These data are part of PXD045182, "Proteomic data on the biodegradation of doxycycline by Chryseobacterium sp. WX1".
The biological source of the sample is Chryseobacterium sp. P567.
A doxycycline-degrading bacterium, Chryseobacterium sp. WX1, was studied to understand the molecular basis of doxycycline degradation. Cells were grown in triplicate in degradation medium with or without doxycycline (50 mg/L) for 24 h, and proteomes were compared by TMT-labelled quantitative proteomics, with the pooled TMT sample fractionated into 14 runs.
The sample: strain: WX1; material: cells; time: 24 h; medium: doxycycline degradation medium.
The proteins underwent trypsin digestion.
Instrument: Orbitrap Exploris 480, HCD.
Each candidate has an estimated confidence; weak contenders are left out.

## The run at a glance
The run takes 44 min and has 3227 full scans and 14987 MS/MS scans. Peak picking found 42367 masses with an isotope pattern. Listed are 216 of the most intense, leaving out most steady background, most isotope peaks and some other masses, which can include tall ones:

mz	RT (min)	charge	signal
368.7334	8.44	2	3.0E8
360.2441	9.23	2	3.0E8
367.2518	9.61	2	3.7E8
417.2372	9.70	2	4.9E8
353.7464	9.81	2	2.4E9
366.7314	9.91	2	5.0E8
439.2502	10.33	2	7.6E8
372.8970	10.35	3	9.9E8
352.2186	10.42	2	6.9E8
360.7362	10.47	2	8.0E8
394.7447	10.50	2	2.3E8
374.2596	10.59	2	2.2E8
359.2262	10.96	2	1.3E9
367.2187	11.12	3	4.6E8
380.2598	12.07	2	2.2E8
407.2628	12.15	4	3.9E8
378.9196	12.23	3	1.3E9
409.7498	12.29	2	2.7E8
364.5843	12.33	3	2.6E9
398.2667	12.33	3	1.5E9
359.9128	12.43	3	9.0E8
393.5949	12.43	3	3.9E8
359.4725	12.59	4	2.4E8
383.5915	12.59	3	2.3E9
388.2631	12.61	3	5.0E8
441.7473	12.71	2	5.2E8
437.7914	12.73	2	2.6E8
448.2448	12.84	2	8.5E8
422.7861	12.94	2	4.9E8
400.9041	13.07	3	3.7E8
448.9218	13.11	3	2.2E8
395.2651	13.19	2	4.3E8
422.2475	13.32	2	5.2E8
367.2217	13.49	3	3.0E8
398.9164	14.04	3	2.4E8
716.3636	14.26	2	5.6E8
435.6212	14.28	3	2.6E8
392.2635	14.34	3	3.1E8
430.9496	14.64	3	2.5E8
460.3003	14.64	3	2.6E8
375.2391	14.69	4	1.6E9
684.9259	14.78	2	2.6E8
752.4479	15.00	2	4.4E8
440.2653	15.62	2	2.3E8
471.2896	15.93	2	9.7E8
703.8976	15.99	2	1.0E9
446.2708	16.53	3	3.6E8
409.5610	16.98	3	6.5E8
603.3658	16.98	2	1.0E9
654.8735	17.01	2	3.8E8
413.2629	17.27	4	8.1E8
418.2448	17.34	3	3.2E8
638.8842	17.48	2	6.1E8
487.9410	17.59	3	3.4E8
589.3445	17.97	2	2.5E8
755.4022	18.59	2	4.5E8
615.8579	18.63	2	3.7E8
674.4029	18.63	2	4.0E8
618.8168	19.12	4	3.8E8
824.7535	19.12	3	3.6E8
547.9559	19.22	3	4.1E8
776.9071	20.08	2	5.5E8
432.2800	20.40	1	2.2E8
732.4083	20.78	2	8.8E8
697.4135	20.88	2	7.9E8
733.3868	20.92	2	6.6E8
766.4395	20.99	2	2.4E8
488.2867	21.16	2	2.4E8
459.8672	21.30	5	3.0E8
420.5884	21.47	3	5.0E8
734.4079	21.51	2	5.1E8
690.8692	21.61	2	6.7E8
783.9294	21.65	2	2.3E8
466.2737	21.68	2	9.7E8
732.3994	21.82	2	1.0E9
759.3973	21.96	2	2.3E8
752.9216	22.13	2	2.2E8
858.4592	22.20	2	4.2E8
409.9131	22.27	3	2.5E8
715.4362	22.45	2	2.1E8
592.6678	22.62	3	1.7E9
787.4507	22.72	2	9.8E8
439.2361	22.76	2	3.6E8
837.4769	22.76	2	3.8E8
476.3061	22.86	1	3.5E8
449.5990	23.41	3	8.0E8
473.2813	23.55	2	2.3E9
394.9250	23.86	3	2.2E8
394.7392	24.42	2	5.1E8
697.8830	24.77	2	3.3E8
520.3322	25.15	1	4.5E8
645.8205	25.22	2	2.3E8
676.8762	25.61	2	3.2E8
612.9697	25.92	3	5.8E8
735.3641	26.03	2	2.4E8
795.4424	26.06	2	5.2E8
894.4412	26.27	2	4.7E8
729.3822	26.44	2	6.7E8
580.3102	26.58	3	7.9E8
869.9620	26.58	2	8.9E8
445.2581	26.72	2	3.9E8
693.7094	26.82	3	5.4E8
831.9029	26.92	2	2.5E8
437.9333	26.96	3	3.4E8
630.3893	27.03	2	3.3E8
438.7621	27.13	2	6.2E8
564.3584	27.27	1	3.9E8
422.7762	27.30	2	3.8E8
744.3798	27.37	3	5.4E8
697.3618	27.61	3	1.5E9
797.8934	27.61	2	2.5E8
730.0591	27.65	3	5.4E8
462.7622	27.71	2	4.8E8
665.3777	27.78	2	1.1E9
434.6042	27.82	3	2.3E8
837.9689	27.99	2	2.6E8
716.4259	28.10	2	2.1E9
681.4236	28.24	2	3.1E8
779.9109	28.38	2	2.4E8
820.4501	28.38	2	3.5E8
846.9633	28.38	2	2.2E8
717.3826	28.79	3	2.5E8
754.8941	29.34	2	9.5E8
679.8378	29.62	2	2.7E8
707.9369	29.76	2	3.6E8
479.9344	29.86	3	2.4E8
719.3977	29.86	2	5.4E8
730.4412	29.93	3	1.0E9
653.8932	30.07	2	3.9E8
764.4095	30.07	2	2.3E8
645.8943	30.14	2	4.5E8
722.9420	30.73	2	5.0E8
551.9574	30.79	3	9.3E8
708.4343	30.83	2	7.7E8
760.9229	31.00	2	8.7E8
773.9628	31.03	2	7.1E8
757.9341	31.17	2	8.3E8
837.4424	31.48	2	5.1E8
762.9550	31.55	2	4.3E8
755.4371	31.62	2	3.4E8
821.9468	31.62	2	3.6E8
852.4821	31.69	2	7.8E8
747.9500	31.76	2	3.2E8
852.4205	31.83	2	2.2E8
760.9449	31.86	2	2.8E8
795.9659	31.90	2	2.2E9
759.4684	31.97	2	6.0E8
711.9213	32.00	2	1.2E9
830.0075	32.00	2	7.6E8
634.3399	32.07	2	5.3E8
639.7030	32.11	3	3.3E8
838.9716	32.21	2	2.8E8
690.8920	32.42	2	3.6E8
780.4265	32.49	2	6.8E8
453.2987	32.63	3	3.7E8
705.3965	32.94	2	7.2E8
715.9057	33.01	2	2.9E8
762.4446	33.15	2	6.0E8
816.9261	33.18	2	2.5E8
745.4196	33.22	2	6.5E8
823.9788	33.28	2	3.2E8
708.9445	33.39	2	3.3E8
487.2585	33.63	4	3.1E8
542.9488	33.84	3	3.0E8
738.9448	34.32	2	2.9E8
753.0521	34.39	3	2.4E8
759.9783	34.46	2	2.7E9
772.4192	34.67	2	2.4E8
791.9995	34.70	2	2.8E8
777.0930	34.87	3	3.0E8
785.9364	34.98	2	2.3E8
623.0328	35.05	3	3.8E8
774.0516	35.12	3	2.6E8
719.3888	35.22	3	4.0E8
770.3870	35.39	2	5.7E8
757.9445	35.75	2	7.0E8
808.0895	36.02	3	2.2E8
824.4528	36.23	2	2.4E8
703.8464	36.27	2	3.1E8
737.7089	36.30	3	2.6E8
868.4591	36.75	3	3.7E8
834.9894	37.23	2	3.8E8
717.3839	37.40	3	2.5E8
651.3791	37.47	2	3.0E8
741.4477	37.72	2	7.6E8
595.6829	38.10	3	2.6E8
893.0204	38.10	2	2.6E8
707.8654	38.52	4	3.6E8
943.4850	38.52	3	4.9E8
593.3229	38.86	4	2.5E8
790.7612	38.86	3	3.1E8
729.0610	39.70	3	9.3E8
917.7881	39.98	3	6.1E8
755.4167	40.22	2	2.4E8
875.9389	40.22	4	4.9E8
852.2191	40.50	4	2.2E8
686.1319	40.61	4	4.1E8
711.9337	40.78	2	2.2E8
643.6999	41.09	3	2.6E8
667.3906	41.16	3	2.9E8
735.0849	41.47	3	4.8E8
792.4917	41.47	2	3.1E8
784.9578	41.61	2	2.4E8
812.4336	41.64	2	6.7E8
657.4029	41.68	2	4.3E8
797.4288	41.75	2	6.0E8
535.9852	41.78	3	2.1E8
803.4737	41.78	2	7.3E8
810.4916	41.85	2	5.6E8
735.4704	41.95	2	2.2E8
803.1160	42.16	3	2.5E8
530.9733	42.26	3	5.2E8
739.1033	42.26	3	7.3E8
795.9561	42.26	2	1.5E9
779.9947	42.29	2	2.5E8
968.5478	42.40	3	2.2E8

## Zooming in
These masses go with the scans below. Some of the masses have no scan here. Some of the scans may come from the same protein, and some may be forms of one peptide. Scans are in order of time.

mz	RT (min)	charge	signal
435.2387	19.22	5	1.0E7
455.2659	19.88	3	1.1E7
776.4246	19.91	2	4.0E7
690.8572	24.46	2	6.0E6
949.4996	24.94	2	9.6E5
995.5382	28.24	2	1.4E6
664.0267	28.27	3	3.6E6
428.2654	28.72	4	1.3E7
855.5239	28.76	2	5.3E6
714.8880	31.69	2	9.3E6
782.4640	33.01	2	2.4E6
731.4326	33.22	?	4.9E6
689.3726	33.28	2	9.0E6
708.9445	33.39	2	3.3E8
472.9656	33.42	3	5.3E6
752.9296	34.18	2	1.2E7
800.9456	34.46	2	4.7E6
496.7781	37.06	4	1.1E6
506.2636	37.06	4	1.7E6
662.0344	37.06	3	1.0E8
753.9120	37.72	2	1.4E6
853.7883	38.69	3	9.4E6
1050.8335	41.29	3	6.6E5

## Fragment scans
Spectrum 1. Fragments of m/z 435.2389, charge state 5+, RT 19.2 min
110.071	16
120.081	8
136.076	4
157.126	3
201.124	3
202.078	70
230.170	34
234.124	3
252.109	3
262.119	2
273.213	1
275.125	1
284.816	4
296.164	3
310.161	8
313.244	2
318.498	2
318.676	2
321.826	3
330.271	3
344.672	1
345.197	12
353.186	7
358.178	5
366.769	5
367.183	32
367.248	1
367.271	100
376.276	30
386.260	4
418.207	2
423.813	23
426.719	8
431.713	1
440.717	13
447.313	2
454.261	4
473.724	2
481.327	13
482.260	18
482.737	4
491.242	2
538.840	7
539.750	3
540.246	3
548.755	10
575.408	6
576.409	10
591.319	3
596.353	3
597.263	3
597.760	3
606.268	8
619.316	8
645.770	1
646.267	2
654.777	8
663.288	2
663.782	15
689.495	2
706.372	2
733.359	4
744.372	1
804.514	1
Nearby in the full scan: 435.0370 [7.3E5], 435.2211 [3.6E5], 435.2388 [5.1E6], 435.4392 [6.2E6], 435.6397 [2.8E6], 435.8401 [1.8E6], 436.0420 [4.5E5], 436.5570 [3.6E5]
Matched peaks: y1 376.28, y2++ 367.27, y3++ 423.81, y4++ 481.33, y5++ 538.84, y6++ 596.35, b1 345.20, b2 482.26, b3 619.32, b3++ 310.16, b4 733.36, b4++ 367.18, b5++ 440.72, b6++ 491.24, b7++ 548.76, b8++ 606.27, b9++ 663.78, b4-H2O++ 358.18, b5-H2O++ 431.71, b7-H2O++ 539.75, b7-NH3++ 540.25, b8-H2O++ 597.26, b8-NH3++ 597.76, b9-H2O++ 654.78, a2 454.26, a3 591.32, NF-CO internal 234.12, HN internal 252.11, NF internal 262.12, HH internal 275.13, immonium H 110.07, immonium F 120.08, cleaved tag 230.17
Likeliest peptide: (+229.16)-DHHNFTDDDIK(+229.16)K(+229.16), confident, 99%

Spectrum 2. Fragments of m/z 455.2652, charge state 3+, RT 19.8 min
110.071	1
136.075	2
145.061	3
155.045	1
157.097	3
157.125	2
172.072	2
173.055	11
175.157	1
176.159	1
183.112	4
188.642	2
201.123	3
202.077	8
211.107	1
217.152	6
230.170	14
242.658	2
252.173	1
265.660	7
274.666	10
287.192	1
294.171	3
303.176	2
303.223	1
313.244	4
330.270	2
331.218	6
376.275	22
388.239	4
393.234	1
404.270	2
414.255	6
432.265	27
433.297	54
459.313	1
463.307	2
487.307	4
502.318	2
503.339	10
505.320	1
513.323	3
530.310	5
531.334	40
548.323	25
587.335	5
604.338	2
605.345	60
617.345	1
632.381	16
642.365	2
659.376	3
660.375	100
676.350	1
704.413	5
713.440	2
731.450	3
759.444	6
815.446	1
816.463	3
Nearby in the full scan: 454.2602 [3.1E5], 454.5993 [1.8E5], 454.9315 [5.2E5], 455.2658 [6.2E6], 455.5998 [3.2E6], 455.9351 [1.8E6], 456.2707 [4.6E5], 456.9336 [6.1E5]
Matched peaks: y1 376.28, y1++ 188.64, y2 433.30, y2++ 217.15, y3 548.32, y3++ 274.67, y4 605.35, y4++ 303.18, y5 704.41, b1 331.22, b2 432.27, b3 531.33, b4 660.38, b5 759.44, b6 816.46, y3-H2O 530.31, y4-H2O 587.34, y6-H2O 815.45, b2-H2O 414.26, b3-H2O 513.32, b4-H2O 642.37, a1 303.22, a2 404.27, a3 503.34, a4 632.38, a5 731.45, GN(+0.98)-CO internal 145.06, VG internal 157.10, GN(+0.98) internal 173.06, TV-H2O internal 183.11, TV internal 201.12, cleaved tag 230.17
Likeliest peptide: (+229.16)-TTVEVGN(+0.98)GK(+229.16), confident, 99%

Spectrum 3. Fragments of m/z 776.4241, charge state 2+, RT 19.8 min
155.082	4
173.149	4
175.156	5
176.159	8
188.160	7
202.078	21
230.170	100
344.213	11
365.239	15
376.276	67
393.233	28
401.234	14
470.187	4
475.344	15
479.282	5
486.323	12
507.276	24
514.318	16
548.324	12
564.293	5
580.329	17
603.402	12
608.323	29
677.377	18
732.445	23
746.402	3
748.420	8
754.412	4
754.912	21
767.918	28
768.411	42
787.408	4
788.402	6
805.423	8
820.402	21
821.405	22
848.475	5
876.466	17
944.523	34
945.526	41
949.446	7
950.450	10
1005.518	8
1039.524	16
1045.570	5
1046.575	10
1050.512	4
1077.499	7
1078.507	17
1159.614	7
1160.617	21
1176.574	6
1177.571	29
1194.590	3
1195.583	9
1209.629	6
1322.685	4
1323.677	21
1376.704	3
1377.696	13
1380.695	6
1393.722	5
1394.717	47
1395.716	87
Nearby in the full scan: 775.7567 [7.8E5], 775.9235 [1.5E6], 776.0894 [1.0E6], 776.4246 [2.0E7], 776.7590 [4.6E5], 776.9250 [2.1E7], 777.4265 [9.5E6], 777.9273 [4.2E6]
Matched peaks: none made
Likeliest peptide: no confident match

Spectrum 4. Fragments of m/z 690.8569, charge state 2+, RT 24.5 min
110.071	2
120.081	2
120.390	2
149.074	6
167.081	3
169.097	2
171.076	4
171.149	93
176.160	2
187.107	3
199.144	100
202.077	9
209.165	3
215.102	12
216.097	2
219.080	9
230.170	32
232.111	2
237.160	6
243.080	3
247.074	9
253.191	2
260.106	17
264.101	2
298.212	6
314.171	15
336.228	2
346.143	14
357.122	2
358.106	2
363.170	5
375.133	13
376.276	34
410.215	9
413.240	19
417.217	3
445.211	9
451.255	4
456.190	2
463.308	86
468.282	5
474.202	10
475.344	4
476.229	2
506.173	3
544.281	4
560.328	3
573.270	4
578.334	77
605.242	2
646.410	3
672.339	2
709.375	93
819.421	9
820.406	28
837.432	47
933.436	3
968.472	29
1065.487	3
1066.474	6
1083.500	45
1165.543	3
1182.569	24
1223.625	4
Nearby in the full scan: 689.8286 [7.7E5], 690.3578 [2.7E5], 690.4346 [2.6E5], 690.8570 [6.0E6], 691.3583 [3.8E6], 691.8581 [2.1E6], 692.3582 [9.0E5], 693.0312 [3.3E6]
Matched peaks: y1 376.28, y2 463.31, y3 578.33, y4 709.38, y5 837.43, y6 968.47, y7 1083.50, y8 1182.57, b2 199.14, b3 298.21, b4 413.24, b5 544.28, b6 672.34, y3-H2O 560.33, y5-H2O 819.42, y5-NH3 820.41, y5-H2O++ 410.22, y6-NH3++ 476.23, y7-H2O 1065.49, y7-NH3 1066.47, y8-NH3 1165.54, a2 171.15, VD-CO internal 187.11, VD internal 215.10, DM-CO internal 219.08, MQ-CO internal 232.11, DM internal 247.07, MQ internal 260.11, VVD internal 314.17, VDM internal 346.14, DMQ internal 375.13, VVDM internal 445.21, VDMQ internal 474.20, DMQM internal 506.17, cleaved tag 230.17
Likeliest peptide: VVVDMQMDSK(+229.16), confident, 99%

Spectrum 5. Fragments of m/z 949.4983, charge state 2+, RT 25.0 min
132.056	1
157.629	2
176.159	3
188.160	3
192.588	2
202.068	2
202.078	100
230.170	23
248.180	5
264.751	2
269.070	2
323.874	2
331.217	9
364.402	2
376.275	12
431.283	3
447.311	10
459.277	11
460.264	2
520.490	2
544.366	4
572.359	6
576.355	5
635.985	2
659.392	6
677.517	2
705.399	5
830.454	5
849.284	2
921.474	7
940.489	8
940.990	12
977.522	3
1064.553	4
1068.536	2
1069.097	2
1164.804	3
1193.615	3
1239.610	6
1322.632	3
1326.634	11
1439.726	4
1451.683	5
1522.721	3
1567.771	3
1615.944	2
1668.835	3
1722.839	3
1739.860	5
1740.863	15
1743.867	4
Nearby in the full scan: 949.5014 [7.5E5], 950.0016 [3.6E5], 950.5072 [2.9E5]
Matched peaks: y1 376.28, y2 447.31, y3 576.36, y4 705.40, y6 921.47, y7 1068.54, y9 1239.61, y10 1326.63, y11 1439.73, y12 1567.77, b1 331.22, b2 459.28, b3 572.36, b4 659.39, b6 830.45, b7 977.52, b8 1064.55, b10 1322.63, b11 1451.68, b12 1522.72, a2 431.28, a3 544.37, parent-H2O++ 940.49, parent-NH3++ 940.99, cleaved tag 230.17
Likeliest peptide: (+229.16)-TQISGNFSQ(+0.98)EEAK(+229.16), confident, 99%

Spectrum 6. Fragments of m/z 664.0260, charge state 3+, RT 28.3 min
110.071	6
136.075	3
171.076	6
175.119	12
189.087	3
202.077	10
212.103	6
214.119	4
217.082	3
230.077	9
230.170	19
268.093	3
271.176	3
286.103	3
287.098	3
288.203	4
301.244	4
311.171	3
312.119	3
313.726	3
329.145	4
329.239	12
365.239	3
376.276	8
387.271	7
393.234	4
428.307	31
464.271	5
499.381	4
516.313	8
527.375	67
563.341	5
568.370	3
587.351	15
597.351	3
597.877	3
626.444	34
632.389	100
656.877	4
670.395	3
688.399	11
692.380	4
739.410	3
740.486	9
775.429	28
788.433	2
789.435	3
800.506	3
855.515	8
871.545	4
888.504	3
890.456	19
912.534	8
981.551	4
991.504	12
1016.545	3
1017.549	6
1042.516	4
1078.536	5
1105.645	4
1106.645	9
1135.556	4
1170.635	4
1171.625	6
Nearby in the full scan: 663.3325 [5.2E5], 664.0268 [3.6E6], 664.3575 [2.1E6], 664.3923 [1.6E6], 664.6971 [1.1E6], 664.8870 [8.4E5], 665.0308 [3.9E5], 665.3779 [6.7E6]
Matched peaks: y1 175.12, y2 288.20, y7 775.43, y8 890.46, y9 991.50, y10 1078.54, y11 1135.56, b1 329.24, b2 428.31, b3 527.38, b4 626.44, b5 740.49, b6 855.52, b7 912.53, y2-NH3 271.18, b8-H2O 981.55, a1 301.24, a3 499.38, ST-H2O internal 171.08, ST internal 189.09, VN internal 214.12, TD internal 217.08, ND internal 230.08, NDG internal 287.10, VND internal 329.15, cleaved tag 230.17
Likeliest peptide: (+229.16)-VVVVNDGSTDGTSEIIR, confident, 99%

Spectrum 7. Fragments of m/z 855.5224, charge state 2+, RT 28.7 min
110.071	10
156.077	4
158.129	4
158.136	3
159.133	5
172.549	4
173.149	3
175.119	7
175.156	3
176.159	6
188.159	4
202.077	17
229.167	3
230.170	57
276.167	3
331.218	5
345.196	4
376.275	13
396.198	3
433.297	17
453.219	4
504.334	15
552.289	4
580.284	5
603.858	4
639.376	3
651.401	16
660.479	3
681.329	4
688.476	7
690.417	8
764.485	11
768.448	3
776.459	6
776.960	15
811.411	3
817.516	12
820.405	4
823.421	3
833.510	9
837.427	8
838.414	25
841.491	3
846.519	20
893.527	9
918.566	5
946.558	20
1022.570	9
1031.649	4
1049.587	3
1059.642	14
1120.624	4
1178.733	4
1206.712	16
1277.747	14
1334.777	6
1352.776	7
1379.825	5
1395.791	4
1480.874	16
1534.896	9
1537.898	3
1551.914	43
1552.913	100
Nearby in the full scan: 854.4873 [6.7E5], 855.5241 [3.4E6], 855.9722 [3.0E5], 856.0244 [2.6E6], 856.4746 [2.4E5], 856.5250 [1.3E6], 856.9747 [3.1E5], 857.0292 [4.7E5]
Matched peaks: y1 376.28, y2 433.30, y3 504.33, y4 651.40, y5 764.49, y6 893.53, y7 1022.57, y8 1379.83, y8++ 690.42, b1 331.22, b2 688.48, b3 817.52, b4 946.56, b5 1059.64, b6 1206.71, b6++ 603.86, b7 1277.75, b7++ 639.38, b8 1334.78, a2 660.48, a4 918.57, a5 1031.65, parent-H2O++ 846.52, cleaved tag 230.17
Likeliest peptide: (+229.16)-TK(+229.16)EELFAGK(+229.16), confident, 99%

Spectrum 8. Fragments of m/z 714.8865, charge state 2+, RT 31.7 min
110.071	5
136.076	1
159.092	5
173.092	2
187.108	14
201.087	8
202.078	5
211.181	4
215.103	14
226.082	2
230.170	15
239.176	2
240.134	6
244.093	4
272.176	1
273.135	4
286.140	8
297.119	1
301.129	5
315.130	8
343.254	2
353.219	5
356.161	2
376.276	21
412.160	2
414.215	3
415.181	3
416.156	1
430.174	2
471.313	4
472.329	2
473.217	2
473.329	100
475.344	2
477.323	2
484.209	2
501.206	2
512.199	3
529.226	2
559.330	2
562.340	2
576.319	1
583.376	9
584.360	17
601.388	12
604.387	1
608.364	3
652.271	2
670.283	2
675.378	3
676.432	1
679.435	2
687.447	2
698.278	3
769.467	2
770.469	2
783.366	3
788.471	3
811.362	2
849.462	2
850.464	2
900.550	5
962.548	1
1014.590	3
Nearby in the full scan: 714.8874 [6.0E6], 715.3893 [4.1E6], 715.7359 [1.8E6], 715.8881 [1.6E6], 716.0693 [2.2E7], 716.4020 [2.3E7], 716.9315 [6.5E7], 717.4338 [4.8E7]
Matched peaks: y1 376.28, y2 473.33, y3 601.39, y5 900.55, y6 1014.59, b2 215.10, b3 286.14, b4 415.18, b5 529.23, y3-H2O 583.38, y3-NH3 584.36, b5-NH3 512.20, b6-NH3 698.28, b7-NH3 811.36, a2 187.11, AE-CO internal 173.09, AE internal 201.09, EN-H2O internal 226.08, EN internal 244.09, NW-CO internal 273.14, AEN-H2O internal 297.12, NW internal 301.13, AEN internal 315.13, ENW-H2O internal 412.16, NWL internal 414.22, ENW internal 430.17, AENW internal 501.21, immonium W 159.09, cleaved tag 230.17
Likeliest peptide: DVAENWLQPK(+229.16), confident, 99%

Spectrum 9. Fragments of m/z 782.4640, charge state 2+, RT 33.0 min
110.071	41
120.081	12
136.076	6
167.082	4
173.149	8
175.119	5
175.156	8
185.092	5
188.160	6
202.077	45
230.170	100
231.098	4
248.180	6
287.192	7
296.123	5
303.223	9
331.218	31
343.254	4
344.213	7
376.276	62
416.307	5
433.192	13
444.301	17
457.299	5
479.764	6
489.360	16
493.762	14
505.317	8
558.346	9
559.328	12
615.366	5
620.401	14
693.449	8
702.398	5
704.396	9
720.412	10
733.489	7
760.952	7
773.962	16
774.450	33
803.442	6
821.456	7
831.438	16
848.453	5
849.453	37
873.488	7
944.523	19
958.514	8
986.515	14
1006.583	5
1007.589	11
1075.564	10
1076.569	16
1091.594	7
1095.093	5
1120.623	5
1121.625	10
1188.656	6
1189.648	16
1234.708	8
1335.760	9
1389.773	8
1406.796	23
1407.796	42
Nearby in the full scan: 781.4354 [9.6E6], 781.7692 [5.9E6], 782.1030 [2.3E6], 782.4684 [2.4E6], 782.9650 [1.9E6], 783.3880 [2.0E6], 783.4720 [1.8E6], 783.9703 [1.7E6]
Matched peaks: y1 376.28, y2 489.36, y3 620.40, y4 733.49, y7 1006.58, y8 1120.62, b1 331.22, b2 444.30, b3 558.35, b4 615.37, b5 702.40, b6 831.44, b7 944.52, b8 1075.56, b9 1188.66, a1 303.22, a2 416.31, a6 803.44, cleaved tag 230.17
Likeliest peptide: (+229.16)-TLNGSEIMIK(+229.16), confident, 99%

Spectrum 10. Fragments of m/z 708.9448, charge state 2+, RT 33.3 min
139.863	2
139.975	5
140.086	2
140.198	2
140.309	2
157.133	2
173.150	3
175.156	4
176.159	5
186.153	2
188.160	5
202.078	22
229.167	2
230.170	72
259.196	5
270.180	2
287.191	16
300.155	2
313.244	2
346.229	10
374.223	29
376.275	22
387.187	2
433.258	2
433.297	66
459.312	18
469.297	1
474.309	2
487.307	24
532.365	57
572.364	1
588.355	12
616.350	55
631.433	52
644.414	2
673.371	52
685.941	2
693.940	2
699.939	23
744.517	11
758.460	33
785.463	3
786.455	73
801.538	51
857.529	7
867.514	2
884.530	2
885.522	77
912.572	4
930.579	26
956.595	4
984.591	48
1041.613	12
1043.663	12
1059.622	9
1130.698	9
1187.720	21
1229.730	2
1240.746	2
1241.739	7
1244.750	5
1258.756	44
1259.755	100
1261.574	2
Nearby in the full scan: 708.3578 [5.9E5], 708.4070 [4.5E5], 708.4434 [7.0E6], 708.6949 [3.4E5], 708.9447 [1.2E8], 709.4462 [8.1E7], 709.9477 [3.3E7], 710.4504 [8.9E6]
Matched peaks: y1 376.28, y2 433.30, y3 532.37, y4 631.43, y5 744.52, y6 801.54, y7 930.58, y8 1043.66, y9 1130.70, b1 287.19, b2 374.22, b3 487.31, b4 616.35, b5 673.37, b6 786.46, b7 885.52, b8 984.59, b9 1041.61, y7-H2O 912.57, b3-H2O 469.30, b7-H2O 867.51, a1 259.20, a2 346.23, a3 459.31, a4 588.36, a6 758.46, a7 857.53, a8 956.60, parent-H2O++ 699.94, GIV internal 270.18, LEG internal 300.16, SLEG internal 387.19, cleaved tag 230.17
Likeliest peptide: (+229.16)-GSLEGIVVGK(+229.16), confident, 99%

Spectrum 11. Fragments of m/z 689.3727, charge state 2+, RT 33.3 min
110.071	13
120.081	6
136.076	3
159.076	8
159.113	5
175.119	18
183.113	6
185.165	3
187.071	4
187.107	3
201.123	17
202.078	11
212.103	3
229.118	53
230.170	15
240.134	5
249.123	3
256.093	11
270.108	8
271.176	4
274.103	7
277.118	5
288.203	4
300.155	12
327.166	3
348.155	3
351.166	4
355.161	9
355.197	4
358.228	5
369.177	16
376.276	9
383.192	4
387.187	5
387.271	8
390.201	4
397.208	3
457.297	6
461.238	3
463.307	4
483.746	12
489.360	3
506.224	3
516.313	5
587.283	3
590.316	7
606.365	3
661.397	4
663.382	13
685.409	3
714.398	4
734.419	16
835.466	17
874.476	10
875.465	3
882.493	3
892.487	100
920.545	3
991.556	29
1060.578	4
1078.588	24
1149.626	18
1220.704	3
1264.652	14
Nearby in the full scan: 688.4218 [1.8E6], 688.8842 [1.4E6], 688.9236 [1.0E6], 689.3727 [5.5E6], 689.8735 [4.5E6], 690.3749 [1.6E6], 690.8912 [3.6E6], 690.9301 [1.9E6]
Matched peaks: y1 175.12, y2 288.20, y3 387.27, y4 516.31, y5 663.38, y6 734.42, y7 835.47, y8 892.49, y9 991.56, y10 1078.59, y11 1149.63, y12 1264.65, b2 229.12, b3 300.16, b4 387.19, y2-NH3 271.18, y8-H2O 874.48, y8-NH3 875.47, y10-H2O 1060.58, b4-H2O 369.18, a2 201.12, AS internal 159.08, SV-CO internal 159.11, DA internal 187.07, SV internal 187.11, FE-CO internal 249.12, DAS-H2O internal 256.09, DAS internal 274.10, FE internal 277.12, AFE internal 348.16, immonium F 120.08
Likeliest peptide: IDASVGTAFEVIR, confident, 99%

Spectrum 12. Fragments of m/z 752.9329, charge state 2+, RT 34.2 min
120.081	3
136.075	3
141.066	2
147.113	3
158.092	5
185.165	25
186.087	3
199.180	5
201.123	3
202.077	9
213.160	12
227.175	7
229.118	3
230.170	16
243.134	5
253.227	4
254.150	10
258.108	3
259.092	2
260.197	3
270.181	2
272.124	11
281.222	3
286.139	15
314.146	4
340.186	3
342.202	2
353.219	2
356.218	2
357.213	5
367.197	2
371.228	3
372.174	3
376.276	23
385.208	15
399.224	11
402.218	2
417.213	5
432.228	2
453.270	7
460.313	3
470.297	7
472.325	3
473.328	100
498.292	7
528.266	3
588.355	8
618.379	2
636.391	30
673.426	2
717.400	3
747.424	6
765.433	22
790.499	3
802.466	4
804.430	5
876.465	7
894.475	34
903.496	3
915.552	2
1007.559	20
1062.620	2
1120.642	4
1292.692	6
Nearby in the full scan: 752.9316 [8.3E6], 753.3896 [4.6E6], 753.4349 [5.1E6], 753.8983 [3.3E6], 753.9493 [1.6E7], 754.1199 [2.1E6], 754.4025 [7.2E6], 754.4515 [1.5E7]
Matched peaks: y1 376.28, y2 473.33, y3 636.39, y4 765.43, y5 894.48, y6 1007.56, y7 1120.64, y9 1292.69, b2 213.16, b3 270.18, b4 385.21, b5 498.29, y3-H2O 618.38, y4-H2O 747.42, y5-H2O 876.47, b4-H2O 367.20, a2 185.17, a4 357.21, a5 470.30, LL-CO internal 199.18, DL-CO internal 201.12, LL internal 227.18, DL internal 229.12, LE internal 243.13, EE internal 259.09, VGD internal 272.12, GDL internal 286.14, DLL internal 342.20, LLE internal 356.22, LEE internal 372.17, GDLL internal 399.22, immonium Y 136.08, cleaved tag 230.17
Likeliest peptide: LVGDLLEEYPK(+229.16), probable, 90%

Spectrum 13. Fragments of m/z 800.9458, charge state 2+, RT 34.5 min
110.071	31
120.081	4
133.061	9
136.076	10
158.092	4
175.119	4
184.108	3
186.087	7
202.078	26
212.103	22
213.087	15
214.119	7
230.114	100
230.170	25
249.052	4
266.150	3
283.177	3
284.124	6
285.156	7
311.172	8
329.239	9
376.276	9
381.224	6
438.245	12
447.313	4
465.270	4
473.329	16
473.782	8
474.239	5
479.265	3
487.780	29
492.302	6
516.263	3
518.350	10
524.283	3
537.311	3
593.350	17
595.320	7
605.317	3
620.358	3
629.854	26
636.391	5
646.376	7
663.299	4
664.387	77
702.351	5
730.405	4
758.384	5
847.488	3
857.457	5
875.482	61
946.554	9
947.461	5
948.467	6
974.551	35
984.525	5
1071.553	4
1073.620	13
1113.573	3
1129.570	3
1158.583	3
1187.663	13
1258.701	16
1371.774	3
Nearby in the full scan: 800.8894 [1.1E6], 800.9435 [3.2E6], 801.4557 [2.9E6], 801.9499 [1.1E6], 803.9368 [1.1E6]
Matched peaks: y1 133.06, y2 230.11, b1 329.24, b2 492.30, b3 593.35, b4 664.39, b6 875.48, b7 974.55, b8 1073.62, b9 1187.66, b10 1258.70, b11 1371.77, y2-H2O 212.10, y2-NH3 213.09, b4-H2O 646.38, a4 636.39, a6 847.49, a7 946.55, NA-CO internal 158.09, NA internal 186.09, NV internal 214.12, VNA internal 285.16, PNV internal 311.17, PNVVN internal 524.28, PNVVNA internal 595.32, immonium Y 136.08, cleaved tag 230.17
Likeliest peptide: (+229.16)-VYTAPNVVNAIPN, confident, 99%

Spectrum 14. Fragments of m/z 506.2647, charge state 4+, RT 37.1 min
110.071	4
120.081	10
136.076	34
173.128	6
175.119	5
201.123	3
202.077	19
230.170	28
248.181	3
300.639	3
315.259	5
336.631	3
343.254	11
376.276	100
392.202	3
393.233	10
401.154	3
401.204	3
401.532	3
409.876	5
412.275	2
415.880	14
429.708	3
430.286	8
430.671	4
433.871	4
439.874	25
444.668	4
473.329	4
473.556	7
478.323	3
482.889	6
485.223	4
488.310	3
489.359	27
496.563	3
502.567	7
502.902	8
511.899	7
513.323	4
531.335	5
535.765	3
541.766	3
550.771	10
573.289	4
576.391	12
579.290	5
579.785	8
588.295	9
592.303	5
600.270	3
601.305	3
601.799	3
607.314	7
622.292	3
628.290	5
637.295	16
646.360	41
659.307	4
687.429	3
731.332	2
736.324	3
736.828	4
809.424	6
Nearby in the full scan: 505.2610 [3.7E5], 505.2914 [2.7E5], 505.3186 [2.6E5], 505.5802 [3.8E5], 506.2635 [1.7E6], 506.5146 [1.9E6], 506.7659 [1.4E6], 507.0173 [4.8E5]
Matched peaks: y1 376.28, y2 489.36, y3 576.39, y5++ 429.71, y7++ 550.77, y8++ 607.31, b1 343.25, b2 430.29, b3 531.34, b4 646.36, b5 809.42, y4-H2O 687.43, y6-H2O++ 485.22, y7-H2O++ 541.77, b2-H2O 412.28, b3-H2O 513.32, a1 315.26, SL-CO internal 173.13, SL internal 201.12, immonium Y 136.08, cleaved tag 230.17
Likeliest peptide: (+229.16)-ISTDYLIEDESLK(+229.16) plus a calcium ion in place of two protons (+37.947 Da), site not determined, probable, 90%

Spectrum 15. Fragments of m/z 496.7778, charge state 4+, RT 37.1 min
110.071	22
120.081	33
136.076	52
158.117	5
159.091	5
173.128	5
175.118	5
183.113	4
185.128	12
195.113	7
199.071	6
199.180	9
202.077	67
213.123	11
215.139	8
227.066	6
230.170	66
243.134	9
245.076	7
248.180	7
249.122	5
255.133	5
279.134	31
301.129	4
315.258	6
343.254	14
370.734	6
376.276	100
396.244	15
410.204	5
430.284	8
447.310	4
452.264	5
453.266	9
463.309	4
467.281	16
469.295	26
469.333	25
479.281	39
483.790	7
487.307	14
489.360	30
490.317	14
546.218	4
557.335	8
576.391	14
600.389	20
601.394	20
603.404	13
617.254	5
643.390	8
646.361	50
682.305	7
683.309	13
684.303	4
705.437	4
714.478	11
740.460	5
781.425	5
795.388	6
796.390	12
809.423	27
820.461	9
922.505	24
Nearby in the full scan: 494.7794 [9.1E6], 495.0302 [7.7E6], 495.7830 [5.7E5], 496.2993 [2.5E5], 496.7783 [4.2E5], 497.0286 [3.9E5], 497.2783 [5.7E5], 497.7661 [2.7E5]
Compared with scan 14, the neutral mass is about 37.95 Da lighter. Recurring here: scan 14's b1, b2, b4, b5, y1, y2 and y3.
Matched peaks: y1 376.28, y2 489.36, y3 576.39, y4 705.44, y5 820.46, b1 343.25, b2 430.28, b4 646.36, b5 809.42, b6 922.51, a1 315.26, a5 781.43, immonium Y 136.08, cleaved tag 230.17
Likeliest peptide: (+229.16)-ISTDYLIEDESLK(+229.16), confident, 99%

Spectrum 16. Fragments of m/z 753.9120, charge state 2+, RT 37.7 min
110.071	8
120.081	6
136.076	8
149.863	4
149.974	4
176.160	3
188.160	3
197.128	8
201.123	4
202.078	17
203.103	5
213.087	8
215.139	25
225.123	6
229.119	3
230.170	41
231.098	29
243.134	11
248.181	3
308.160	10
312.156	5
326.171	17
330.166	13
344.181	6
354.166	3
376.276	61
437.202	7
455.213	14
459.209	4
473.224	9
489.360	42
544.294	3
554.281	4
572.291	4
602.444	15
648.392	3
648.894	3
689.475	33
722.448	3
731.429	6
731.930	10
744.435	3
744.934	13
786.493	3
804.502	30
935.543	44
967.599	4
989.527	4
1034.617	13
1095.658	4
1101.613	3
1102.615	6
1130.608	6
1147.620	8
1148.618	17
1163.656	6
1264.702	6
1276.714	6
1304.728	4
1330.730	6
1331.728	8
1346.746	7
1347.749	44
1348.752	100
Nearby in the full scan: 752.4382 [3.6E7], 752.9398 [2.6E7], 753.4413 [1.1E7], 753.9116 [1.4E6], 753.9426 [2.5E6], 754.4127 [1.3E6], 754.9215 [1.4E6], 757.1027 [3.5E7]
Matched peaks: y1 376.28, y2 489.36, y3 602.44, y4 689.48, y5 804.50, y6 935.54, y7 1034.62, y8 1163.66, y9 1264.70, b2 243.13, b3 344.18, b4 473.22, b5 572.29, y5-H2O 786.49, b2-H2O 225.12, b3-H2O 326.17, b4-H2O 455.21, b5-H2O 554.28, a2 215.14, a5 544.29, SL internal 201.12, TE-CO internal 203.10, TE-H2O internal 213.09, EV internal 229.12, TE internal 231.10, TEV-H2O internal 312.16, TEV internal 330.17, cleaved tag 230.17
Likeliest peptide: EITEVMDSLIK(+229.16), probable, 90%

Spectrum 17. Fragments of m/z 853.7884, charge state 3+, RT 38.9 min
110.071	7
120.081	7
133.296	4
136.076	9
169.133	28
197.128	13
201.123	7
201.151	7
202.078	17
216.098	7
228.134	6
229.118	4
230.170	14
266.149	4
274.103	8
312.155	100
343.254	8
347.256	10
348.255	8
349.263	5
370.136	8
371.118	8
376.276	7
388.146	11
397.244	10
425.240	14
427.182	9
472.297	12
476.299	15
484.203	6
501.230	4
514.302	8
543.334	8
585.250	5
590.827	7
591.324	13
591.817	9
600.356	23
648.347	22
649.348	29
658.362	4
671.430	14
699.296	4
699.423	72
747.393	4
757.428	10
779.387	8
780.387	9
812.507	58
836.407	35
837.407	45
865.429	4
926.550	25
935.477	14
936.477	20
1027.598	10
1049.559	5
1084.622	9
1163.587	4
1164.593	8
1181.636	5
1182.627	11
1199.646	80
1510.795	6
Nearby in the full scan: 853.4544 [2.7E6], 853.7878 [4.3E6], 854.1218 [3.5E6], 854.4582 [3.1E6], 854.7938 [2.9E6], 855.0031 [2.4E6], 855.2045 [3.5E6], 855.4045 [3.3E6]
Matched peaks: y1 376.28, y6 865.43, y8 1049.56, b1 343.25, b2 472.30, b3 543.33, b4 600.36, b5 699.42, b6 812.51, b7 926.55, b8 1027.60, b9 1084.62, b10 1199.65, b13 1510.80, b10-H2O 1181.64, b10-NH3 1182.63, a5 671.43, AGV internal 228.13, TGD internal 274.10, DPV internal 312.16, NTGD internal 388.15, PVDI internal 425.24, DPVD internal 427.18, cleaved tag 230.17
Likeliest peptide: (+229.16)-IEAGVINTGDPVDIAGMGDEK(+229.16), likely, 75%; alternatively another sequence or form, unlikely, 25%

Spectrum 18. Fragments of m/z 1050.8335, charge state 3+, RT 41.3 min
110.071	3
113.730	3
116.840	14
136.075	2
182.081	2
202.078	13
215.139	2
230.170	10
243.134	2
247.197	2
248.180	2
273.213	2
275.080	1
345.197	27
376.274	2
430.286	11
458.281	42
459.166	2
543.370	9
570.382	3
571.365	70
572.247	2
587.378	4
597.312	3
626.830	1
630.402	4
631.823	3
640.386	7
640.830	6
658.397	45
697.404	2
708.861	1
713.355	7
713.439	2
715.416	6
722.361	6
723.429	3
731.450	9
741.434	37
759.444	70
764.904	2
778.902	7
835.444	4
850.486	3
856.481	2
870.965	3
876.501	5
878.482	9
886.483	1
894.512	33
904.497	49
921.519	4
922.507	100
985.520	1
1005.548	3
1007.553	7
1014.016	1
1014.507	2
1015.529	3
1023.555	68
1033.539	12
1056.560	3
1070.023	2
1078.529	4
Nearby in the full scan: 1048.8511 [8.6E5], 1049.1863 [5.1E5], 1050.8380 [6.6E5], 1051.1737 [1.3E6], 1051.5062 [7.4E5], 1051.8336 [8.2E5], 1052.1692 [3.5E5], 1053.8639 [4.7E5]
Matched peaks: none made
Likeliest peptide: not identified

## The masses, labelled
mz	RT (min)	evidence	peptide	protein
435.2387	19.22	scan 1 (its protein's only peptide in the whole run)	(+229.16)-DHHNFTDDDIK(+229.16)K(+229.16)	lpxK (rests on one peptide)
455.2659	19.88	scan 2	(+229.16)-TTVEVGN(+0.98)GK(+229.16)	a variant or close relative of pheT
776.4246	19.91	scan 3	unassigned	-
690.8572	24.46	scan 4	VVVDMQMDSK(+229.16)	secD
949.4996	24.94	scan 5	(+229.16)-TQISGNFSQ(+0.98)EEAK(+229.16)	secD
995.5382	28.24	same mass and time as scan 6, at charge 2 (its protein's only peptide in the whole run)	(+229.16)-VVVVNDGSTDGTSEIIR	Glycosyltransferase (A0ABM8KBD0) (rests on one peptide)
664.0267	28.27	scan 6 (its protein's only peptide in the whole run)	(+229.16)-VVVVNDGSTDGTSEIIR	Glycosyltransferase (A0ABM8KBD0) (rests on one peptide)
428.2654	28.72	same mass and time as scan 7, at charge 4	(+229.16)-TK(+229.16)EELFAGK(+229.16)	secD
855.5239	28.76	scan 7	(+229.16)-TK(+229.16)EELFAGK(+229.16)	secD
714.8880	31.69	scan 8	DVAENWLQPK(+229.16)	pheT
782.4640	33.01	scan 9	(+229.16)-TLNGSEIMIK(+229.16)	pheT
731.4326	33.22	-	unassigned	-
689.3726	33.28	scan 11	IDASVGTAFEVIR	secD
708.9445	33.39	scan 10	(+229.16)-GSLEGIVVGK(+229.16)	pheT
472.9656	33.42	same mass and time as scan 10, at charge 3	(+229.16)-GSLEGIVVGK(+229.16)	pheT
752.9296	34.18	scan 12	LVGDLLEEYPK(+229.16)	pheT
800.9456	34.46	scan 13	(+229.16)-VYTAPNVVNAIPN	secD
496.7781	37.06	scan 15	(+229.16)-ISTDYLIEDESLK(+229.16)	secD
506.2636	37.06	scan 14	(+229.16)-ISTDYLIEDESLK(+229.16) + a calcium ion in place of two protons (+37.947 Da) (site open)	secD
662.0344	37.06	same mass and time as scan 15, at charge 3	(+229.16)-ISTDYLIEDESLK(+229.16)	secD
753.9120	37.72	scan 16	EITEVMDSLIK(+229.16)	pheT
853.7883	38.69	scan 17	(+229.16)-IEAGVINTGDPVDIAGMGDEK(+229.16) (uncertain)	-
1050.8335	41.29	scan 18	unassigned	-

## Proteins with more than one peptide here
- Scans 2, 8, 9, 10, 12 and 16: 6 peptides of Phenylalanine--tRNA ligase beta subunit (pheT, A0A411DMG8, Chryseobacterium indologenes) or of its close relatives.
- Scans 4, 5, 7, 11, 13, 14 and 15: 6 peptides of Multifunctional fusion protein (secD, A0A411DM27, Chryseobacterium indologenes). These scans cover residues 179-191, 366-375, 400-412, 415-427, 536-544 and 720-732 of its 969 residues.